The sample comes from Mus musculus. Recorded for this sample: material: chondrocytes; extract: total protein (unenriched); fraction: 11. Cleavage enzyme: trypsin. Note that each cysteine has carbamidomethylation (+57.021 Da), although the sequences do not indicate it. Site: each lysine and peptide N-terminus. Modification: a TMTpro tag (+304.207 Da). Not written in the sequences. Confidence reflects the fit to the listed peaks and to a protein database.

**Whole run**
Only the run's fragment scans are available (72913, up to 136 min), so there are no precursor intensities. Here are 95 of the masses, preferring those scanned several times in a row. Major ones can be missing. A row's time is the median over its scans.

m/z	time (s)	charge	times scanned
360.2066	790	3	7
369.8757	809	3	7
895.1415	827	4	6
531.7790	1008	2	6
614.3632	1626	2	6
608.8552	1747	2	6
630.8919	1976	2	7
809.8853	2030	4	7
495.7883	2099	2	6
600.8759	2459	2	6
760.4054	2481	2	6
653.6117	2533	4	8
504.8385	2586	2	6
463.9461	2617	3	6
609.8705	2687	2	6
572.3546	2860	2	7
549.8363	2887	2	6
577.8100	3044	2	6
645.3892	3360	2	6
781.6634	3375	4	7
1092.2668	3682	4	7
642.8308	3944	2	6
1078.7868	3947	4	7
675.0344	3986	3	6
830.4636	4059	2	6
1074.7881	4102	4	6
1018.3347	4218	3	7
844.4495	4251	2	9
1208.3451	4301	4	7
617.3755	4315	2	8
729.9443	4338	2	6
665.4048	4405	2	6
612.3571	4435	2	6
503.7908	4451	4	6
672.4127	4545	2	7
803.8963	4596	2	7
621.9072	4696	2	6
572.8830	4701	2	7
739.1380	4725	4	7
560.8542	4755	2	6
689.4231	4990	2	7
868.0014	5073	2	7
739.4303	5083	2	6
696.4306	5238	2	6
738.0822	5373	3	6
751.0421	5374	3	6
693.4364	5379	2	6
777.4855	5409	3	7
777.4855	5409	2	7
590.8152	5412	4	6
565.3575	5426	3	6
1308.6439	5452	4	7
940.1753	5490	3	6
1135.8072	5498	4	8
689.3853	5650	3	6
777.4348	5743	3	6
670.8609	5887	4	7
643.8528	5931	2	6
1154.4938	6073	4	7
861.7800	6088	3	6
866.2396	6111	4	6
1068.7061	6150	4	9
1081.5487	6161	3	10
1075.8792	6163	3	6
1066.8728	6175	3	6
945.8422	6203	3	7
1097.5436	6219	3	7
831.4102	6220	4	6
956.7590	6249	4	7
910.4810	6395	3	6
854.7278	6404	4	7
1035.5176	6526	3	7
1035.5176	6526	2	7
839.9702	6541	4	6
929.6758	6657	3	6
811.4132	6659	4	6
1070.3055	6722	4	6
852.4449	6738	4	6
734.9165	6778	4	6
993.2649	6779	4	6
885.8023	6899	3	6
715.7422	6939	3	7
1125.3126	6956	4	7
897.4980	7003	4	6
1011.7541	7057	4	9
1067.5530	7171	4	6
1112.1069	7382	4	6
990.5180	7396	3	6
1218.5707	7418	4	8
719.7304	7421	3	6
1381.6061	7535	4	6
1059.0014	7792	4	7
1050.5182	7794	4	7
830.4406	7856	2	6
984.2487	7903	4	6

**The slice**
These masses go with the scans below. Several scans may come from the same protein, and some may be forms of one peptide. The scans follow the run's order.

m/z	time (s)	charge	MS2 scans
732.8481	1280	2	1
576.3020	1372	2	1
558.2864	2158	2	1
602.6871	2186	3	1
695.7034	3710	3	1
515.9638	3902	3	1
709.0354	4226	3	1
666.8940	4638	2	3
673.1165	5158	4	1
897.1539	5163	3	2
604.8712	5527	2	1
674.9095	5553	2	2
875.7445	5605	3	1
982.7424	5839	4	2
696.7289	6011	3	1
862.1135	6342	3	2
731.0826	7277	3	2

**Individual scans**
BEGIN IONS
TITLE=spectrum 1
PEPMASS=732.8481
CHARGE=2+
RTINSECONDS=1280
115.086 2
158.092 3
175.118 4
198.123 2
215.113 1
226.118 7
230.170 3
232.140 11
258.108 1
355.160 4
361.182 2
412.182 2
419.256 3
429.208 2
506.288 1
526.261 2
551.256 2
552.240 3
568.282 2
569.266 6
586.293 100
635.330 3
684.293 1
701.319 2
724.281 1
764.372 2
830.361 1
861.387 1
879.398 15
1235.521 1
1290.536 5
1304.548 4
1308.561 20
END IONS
Proposed sequence: NSEEDPQEGR
Estimated confidence: 99%
Fragment assignments:
- y1-17, 158.09
- y1, 175.12
- internal PQ-28, 198.12
- y2-17, 215.11
- internal PQ, 226.12
- y2, 232.14
- internal QE, 258.11
- internal PQE, 355.16
- y3, 361.18
- internal PQEG, 412.18
- b1, 419.26
- b2, 506.29
- y5-18, 568.28
- y5-17, 569.27
- y5, 586.29
- b3, 635.33
- y6-17, 684.29
- y6, 701.32
- b4, 764.37
- y7, 830.36
- b5-18, 861.39
- b5, 879.40

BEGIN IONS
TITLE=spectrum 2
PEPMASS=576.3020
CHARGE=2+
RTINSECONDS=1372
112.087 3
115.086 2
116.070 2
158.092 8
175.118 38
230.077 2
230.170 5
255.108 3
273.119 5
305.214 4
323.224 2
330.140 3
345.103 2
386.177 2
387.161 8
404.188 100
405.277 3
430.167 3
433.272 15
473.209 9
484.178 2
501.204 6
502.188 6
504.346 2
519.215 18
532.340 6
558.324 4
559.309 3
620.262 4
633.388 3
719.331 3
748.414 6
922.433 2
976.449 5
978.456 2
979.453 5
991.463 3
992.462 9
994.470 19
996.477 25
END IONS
Proposed sequence: QVTN[Deamidated]GGDR
Estimated confidence: 99%
Fragment assignments:
- immonium R-17, 112.09
- y1-17, 158.09
- y1, 175.12
- internal N[Deamidated]GG, 230.08
- y2-17, 273.12
- cleaved tag, 305.21
- y3-17, 330.14
- internal N[Deamidated]GGD, 345.10
- y4-18, 386.18
- y4-17, 387.16
- y4, 404.19
- a1, 405.28
- b1, 433.27
- y5-18, 501.20
- y5-17, 502.19
- a2, 504.35
- y5, 519.22
- b2, 532.34
- y6, 620.26
- b3, 633.39
- y7, 719.33
- b4, 748.41

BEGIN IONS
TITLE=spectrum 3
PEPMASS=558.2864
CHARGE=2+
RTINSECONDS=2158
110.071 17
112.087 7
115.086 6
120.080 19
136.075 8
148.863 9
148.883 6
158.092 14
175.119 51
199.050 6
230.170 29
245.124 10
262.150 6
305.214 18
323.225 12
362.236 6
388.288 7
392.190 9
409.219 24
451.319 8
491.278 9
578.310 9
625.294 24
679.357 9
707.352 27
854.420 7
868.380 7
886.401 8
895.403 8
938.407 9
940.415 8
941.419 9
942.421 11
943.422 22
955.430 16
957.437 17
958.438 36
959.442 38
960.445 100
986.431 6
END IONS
Proposed sequence: GESEFSR
Estimated confidence: 99%
Fragment assignments:
- immonium R-17, 112.09
- immonium F, 120.08
- y1-17, 158.09
- y1, 175.12
- y2-17, 245.12
- y2, 262.15
- cleaved tag, 305.21
- b1, 362.24
- y3-17, 392.19
- y3, 409.22
- b2, 491.28
- b3, 578.31
- y5, 625.29
- a4, 679.36
- b4, 707.35
- b5, 854.42

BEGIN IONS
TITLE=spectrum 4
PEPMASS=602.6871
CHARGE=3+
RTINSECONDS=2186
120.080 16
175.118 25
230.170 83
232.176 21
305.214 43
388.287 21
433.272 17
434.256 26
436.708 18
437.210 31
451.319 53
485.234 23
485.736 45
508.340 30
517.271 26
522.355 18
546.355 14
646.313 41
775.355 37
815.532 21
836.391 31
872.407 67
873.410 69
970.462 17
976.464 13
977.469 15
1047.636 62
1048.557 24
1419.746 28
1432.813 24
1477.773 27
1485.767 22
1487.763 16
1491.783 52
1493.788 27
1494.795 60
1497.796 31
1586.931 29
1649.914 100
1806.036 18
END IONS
Proposed sequence: EAESDSKK
Estimated confidence: 45%
Other contenders: another sequence or form 55%
Fragment assignments:
- cleaved tag, 305.21
- b1, 434.26
- y1, 451.32
- b5, 836.39
- parent, 1806.04

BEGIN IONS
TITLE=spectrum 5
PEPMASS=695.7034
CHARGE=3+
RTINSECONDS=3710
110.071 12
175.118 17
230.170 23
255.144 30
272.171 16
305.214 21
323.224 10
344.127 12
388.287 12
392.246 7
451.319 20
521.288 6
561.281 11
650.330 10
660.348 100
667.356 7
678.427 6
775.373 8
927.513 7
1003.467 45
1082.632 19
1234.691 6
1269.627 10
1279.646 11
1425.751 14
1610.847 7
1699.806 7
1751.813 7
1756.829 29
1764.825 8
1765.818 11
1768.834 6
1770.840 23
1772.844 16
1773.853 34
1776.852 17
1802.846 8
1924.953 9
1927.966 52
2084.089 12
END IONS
Proposed sequence: SEEKPMDVSAMPR
Estimated confidence: 99%
Fragment assignments:
- y1, 175.12
- y2-17, 255.14
- y2, 272.17
- cleaved tag, 305.21
- internal PMD, 344.13
- b1, 392.25
- b2, 521.29
- y5, 561.28
- b3, 650.33
- y6, 660.35
- y7, 775.37
- y9, 1003.47
- b4, 1082.63
- b7, 1425.75

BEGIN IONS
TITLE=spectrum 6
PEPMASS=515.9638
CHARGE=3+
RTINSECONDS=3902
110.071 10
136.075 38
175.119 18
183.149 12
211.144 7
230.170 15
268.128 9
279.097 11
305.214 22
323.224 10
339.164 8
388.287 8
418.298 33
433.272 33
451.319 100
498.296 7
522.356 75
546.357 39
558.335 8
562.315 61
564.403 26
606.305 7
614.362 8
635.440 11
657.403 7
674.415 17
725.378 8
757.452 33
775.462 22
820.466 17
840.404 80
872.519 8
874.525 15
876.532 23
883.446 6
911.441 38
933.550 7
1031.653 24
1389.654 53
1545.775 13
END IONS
Proposed sequence: QEYDALAK
Estimated confidence: 98%
Fragment assignments:
- immonium Y, 136.08
- internal YD, 279.10
- cleaved tag, 305.21
- b1, 433.27
- y1, 451.32
- y2, 522.36
- b2, 562.32
- y3, 635.44
- b3, 725.38
- b4, 840.40
- a5, 883.45
- b5, 911.44

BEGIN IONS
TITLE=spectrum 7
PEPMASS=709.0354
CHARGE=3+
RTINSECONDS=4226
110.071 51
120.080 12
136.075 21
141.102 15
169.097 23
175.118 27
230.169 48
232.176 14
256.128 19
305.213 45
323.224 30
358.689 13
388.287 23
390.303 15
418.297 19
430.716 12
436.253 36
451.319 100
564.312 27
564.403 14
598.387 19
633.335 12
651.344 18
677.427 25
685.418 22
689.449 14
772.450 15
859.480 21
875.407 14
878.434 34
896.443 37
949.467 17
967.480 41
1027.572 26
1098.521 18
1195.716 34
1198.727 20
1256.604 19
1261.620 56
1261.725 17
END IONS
Proposed sequence: MQSTGSAMPASSSFK
Estimated confidence: 99%
Fragment assignments:
- immonium F, 120.08
- internal PA-28, 141.10
- internal PA, 169.10
- internal PAS, 256.13
- cleaved tag, 305.21
- b1, 436.25
- y1, 451.32
- b2, 564.31
- y2, 598.39
- b3-18, 633.34
- b3, 651.34
- y3, 685.42
- y4, 772.45
- y5, 859.48
- b6-18, 878.43
- b6, 896.44
- b7-18, 949.47
- b7, 967.48
- y7, 1027.57
- b8, 1098.52

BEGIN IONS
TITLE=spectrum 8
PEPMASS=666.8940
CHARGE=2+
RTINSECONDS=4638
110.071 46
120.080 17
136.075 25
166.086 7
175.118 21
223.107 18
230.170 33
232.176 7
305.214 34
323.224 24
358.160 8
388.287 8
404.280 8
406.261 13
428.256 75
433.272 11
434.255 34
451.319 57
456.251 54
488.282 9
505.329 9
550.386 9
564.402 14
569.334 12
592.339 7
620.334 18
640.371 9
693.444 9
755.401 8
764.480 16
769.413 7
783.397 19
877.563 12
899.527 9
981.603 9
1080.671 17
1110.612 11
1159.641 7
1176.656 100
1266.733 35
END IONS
Proposed sequence: VEALQELAR
Estimated confidence: 55%
Other contenders: another sequence or form 45%
Fragment assignments:
- y1, 175.12
- cleaved tag, 305.21
- b1, 404.28
- y8-18^2, 456.25
- y4, 488.28
- a2, 505.33

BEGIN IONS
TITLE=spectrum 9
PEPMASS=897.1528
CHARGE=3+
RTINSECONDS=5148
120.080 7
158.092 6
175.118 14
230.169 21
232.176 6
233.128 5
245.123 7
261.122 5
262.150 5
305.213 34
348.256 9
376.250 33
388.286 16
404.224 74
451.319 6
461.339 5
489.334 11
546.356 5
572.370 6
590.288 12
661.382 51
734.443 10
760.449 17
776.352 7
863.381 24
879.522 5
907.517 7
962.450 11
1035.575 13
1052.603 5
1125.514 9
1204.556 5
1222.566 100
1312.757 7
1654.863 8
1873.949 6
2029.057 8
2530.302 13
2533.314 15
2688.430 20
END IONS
Proposed sequence: AIGDVFQKPYVSGEADAASR
Estimated confidence: 99%
Fragment assignments:
- immonium F, 120.08
- y1-17, 158.09
- y1, 175.12
- internal PY-28, 233.13
- y2-17, 245.12
- internal PY, 261.12
- y2, 262.15
- cleaved tag, 305.21
- a1, 348.26
- b1, 376.25
- y4, 404.22
- a2, 461.34
- b2, 489.33
- b3, 546.36
- y6, 590.29
- b4, 661.38
- b8^2, 734.44
- b5, 760.45
- y8, 776.35
- y9, 863.38
- a6, 879.52
- b6, 907.52
- y10, 962.45
- b7, 1035.58
- y11, 1125.51
- y12-18, 1204.56
- y12, 1222.57
- y13, 1654.86
- y16, 2029.06

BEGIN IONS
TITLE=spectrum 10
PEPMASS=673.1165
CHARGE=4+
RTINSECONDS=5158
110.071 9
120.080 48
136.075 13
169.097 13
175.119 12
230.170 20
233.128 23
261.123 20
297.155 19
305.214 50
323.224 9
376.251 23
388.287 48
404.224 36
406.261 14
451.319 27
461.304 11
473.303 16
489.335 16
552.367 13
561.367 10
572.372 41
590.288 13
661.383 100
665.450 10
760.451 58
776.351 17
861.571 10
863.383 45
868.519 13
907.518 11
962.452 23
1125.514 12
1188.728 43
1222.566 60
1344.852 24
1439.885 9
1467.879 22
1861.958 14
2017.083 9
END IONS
The same neutral mass as scan 9, at another charge and at about the same time. Recurring here: scan 9's y1, y4, y6, y8, y9, y10, y11 and y12.
Proposed sequence: AIGDVFQKPYVSGEADAASR
Estimated confidence: 99%
Fragment assignments:
- immonium F, 120.08
- immonium Y, 136.08
- y1, 175.12
- internal PY-28, 233.13
- internal PY, 261.12
- cleaved tag, 305.21
- b1, 376.25
- y4, 404.22
- b2, 489.34
- internal QK, 561.37
- y6, 590.29
- b4, 661.38
- b5, 760.45
- y8, 776.35
- y9, 863.38
- b6, 907.52
- y10, 962.45
- y11, 1125.51
- y12, 1222.57
- a8, 1439.89
- b8, 1467.88

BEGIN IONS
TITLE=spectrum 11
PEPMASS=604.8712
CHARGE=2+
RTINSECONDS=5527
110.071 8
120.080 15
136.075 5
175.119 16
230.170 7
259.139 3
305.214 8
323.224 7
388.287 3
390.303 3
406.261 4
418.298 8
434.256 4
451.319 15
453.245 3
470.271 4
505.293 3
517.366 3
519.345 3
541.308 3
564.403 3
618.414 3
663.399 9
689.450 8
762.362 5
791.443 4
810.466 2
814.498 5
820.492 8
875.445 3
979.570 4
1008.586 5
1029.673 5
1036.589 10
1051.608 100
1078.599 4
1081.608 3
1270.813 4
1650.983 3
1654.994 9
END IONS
Proposed sequence: LVTAMLTR
Estimated confidence: 99%
Fragment assignments:
- y1, 175.12
- y2-17, 259.14
- cleaved tag, 305.21
- a1, 390.30
- b1, 418.30
- b2, 517.37
- b3, 618.41
- b4, 689.45
- y7, 791.44
- b5, 820.49
Likely co-fragmented peptide: RLATLLGLQAPPTR/3 at m/z 604.38, with y4 470.27, y5 541.31, b7 1029.67, b9 1270.81

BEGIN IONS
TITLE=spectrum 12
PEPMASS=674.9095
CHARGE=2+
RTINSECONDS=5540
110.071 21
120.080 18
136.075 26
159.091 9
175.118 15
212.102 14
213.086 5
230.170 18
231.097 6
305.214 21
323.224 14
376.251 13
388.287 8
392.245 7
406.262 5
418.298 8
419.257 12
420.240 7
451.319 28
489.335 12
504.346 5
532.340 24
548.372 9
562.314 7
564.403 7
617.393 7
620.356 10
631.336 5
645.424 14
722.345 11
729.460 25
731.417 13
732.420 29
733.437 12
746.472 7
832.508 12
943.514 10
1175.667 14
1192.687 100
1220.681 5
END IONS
Proposed sequence: SIDLVLAASR
Estimated confidence: 90%
Fragment assignments:
- y1, 175.12
- cleaved tag, 305.21
- b1, 392.25
- b3, 620.36
- y7, 729.46
- b4, 733.44
- b5, 832.51

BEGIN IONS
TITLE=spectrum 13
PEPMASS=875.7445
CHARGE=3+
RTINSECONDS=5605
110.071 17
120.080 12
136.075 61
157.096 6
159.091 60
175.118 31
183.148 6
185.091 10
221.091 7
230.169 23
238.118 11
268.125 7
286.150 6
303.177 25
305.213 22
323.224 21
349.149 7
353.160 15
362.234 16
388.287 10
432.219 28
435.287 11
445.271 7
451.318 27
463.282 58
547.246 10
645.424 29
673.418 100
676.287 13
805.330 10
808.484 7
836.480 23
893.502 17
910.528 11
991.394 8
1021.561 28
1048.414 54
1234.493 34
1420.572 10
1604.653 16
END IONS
Proposed sequence: GTPLYGQPSWWGDAEEDEQR
Estimated confidence: 99%
Fragment assignments:
- immonium Y, 136.08
- internal PS-28, 157.10
- immonium W, 159.09
- y1, 175.12
- internal PS, 185.09
- internal YG, 221.09
- y2-17, 286.15
- y2, 303.18
- cleaved tag, 305.21
- internal YGQ, 349.15
- b1, 362.23
- y3, 432.22
- a2, 435.29
- b2-18, 445.27
- b2, 463.28
- y4, 547.25
- a4, 645.42
- b4, 673.42
- y5, 676.29
- y6, 805.33
- a5, 808.48
- b5, 836.48
- b6, 893.50
- y8, 991.39
- b7, 1021.56
- y9, 1048.41
- y10, 1234.49
- y11, 1420.57
- y13, 1604.65

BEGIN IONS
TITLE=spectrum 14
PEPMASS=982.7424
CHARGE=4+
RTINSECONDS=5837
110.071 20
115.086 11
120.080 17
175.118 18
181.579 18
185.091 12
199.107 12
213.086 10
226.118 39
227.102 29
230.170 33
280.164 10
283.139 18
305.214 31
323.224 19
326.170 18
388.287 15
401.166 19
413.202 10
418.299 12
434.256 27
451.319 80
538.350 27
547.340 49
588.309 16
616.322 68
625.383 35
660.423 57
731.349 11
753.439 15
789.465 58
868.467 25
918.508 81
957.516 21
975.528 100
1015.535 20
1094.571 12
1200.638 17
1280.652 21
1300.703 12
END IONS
Proposed sequence: ELLEEGPQVQPSSEPEVSSTQEDLFDQSSK
Estimated confidence: 90%
Fragment assignments:
- immonium F, 120.08
- internal PS, 185.09
- internal EP-28, 199.11
- internal PQ, 226.12
- internal EP, 227.10
- internal GPQ, 283.14
- cleaved tag, 305.21
- internal PEV, 326.17
- internal PSSE, 401.17
- internal PEVS, 413.20
- b1, 434.26
- y1, 451.32
- y2, 538.35
- b2, 547.34
- y3, 625.38
- b3, 660.42
- y4, 753.44
- b4, 789.47
- y5, 868.47
- b5, 918.51
- b6-18, 957.52
- b6, 975.53
- y6, 1015.54
- b8, 1200.64

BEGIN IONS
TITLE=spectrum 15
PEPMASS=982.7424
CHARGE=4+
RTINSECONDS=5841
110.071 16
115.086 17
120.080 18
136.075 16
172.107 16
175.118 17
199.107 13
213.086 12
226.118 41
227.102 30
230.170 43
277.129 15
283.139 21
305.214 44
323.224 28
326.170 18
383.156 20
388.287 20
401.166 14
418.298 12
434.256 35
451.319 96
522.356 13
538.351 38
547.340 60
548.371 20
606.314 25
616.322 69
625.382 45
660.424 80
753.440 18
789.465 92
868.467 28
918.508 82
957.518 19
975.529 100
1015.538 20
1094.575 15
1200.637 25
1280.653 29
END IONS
The same precursor as scan 14 and at about the same time. Shared peaks include that scan's b6, b8, y1, y2, y3, y4, y5 and y6.
Proposed sequence: ELLEEGPQVQPSSEPEVSSTQEDLFDQSSK
Estimated confidence: 90%
Fragment assignments:
- immonium F, 120.08
- internal EP-28, 199.11
- internal PQ, 226.12
- internal EP, 227.10
- internal GPQ, 283.14
- cleaved tag, 305.21
- internal PEV, 326.17
- internal PSSE, 401.17
- b1, 434.26
- y1, 451.32
- y2, 538.35
- b2, 547.34
- y3, 625.38
- b3, 660.42
- y4, 753.44
- b4, 789.47
- y5, 868.47
- b5, 918.51
- b6-18, 957.52
- b6, 975.53
- y6, 1015.54
- b8, 1200.64

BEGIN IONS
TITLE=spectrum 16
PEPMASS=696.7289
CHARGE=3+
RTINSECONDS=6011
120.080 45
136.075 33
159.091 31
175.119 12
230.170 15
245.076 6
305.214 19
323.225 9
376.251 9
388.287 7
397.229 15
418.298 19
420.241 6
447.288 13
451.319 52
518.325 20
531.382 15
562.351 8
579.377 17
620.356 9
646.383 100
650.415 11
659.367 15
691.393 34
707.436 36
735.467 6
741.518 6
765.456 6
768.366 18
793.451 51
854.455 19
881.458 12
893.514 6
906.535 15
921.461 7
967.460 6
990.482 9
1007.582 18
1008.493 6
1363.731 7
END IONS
Proposed sequence: AAAQFLTSTWGAQK
Estimated confidence: 99%
Fragment assignments:
- immonium F, 120.08
- immonium W, 159.09
- cleaved tag, 305.21
- b1, 376.25
- b2, 447.29
- y1, 451.32
- b3, 518.33
- y2-17, 562.35
- y2, 579.38
- b4, 646.38
- y3, 650.42
- y4, 707.44
- a5, 765.46
- b5, 793.45
- y5, 893.51
- b6, 906.54
- b7, 1007.58
- b10-18, 1363.73

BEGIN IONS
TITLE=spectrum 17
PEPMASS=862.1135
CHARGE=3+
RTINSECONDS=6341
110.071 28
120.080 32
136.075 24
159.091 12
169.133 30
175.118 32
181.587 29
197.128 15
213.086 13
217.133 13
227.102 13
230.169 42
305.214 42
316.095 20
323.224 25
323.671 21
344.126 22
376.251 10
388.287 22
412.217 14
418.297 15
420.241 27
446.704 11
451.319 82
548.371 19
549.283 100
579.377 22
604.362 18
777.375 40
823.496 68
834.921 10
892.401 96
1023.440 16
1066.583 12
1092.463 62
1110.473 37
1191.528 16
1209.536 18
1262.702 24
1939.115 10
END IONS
Proposed sequence: DEPMDMSVIPVGGEPFQK
Estimated confidence: 99%
Fragment assignments:
- immonium F, 120.08
- internal PV-28, 169.13
- internal PV, 197.13
- internal EP, 227.10
- cleaved tag, 305.21
- internal PMD, 344.13
- b1, 420.24
- y1, 451.32
- b2, 549.28
- y2, 579.38
- b4, 777.38
- y4, 823.50
- b5, 892.40
- b6, 1023.44
- y7, 1066.58
- b7-18, 1092.46
- b7, 1110.47
- b8-18, 1191.53
- b8, 1209.54
- y9, 1262.70

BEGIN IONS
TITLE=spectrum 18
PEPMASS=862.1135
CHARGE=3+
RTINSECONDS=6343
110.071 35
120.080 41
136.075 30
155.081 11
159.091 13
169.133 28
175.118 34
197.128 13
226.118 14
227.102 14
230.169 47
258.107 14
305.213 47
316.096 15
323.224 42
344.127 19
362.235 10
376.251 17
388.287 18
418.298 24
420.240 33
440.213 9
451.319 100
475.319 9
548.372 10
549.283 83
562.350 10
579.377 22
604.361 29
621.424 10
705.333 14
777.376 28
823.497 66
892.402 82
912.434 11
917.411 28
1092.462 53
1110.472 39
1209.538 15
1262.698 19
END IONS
The same precursor as scan 17 and at about the same time. The peaks in common include that scan's b4, b5, b7, b8, y1, y2, y4 and y9.
Proposed sequence: DEPMDMSVIPVGGEPFQK
Estimated confidence: 99%
Fragment assignments:
- immonium F, 120.08
- internal PV-28, 169.13
- internal PV, 197.13
- internal EP, 227.10
- cleaved tag, 305.21
- internal PMD, 344.13
- b1, 420.24
- internal PVGGE, 440.21
- y1, 451.32
- b2, 549.28
- y2-17, 562.35
- y2, 579.38
- b4, 777.38
- y4, 823.50
- b5, 892.40
- b7-18, 1092.46
- b7, 1110.47
- b8, 1209.54
- y9, 1262.70

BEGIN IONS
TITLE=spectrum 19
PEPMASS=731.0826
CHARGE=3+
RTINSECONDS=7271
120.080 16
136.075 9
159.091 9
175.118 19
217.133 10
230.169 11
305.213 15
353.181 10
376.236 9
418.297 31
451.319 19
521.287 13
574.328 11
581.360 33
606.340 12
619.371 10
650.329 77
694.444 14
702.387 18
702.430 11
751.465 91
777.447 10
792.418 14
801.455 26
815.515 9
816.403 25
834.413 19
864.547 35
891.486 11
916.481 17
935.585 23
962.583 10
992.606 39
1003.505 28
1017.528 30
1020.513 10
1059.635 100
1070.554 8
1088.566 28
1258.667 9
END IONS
Proposed sequence: SEEPSVSLPFLQTALLR
Estimated confidence: 70%
Other contenders: another sequence or form 30%
Fragment assignments:
- immonium F, 120.08
- y1, 175.12
- cleaved tag, 305.21
- b2, 521.29
- b3, 650.33
- b5-18, 816.40
- b5, 834.41
- y16-18^2, 891.49
- b7, 1020.51

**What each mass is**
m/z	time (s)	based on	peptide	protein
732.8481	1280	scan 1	NSEEDPQEGR	Nbas
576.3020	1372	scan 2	QVTN[Deamidated]GGDR	Nbas
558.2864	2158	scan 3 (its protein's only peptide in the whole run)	GESEFSR	Swi5 (or a close relative) (rests on one peptide)
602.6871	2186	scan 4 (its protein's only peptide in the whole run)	EAESDSKK (only a guess)	Micall1, if the peptide is right (rests on one peptide)
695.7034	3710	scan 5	SEEKPMDVSAMPR	Cep170
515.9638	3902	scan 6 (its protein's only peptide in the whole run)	QEYDALAK	Thoc7 (rests on one peptide)
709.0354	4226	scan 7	MQSTGSAMPASSSFK	Cep170
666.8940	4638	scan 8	VEALQELAR (uncertain)	-
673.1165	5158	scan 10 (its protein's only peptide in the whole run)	AIGDVFQKPYVSGEADAASR	Ppm1f (rests on one peptide)
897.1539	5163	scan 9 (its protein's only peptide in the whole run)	AIGDVFQKPYVSGEADAASR	Ppm1f (rests on one peptide)
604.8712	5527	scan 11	LVTAMLTR	Nbas
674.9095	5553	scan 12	SIDLVLAASR	Nbas
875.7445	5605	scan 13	GTPLYGQPSWWGDAEEDEQR	Cep170
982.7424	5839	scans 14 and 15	ELLEEGPQVQPSSEPEVSSTQEDLFDQSSK	Tp53bp1
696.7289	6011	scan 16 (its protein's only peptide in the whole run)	AAAQFLTSTWGAQK	Nol7 (rests on one peptide)
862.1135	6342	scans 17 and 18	DEPMDMSVIPVGGEPFQK	Tp53bp1
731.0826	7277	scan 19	SEEPSVSLPFLQTALLR (uncertain)	Cep170, if the peptide is right

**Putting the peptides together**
- Scans 1, 2, 11 and 12: 4 peptides of Neuroblastoma amplified sequence (Nbas, E9Q411). These scans cover residues 284-291, 1169-1178, 1921-1930 and 2185-2192 of its 2356 residues.
- Scans 5, 7 and 13: 3 peptides of Centrosomal protein of 170 kDa (Cep170, Q6A065). These scans cover residues 159-191 and 1258-1272 of its 1588 residues. Scan 19 may belong here too.
- Scans 14, 15, 17 and 18: 2 peptides of TP53-binding protein 1 (Tp53bp1, P70399). These scans cover residues 286-315 and 391-408 of its 1969 residues.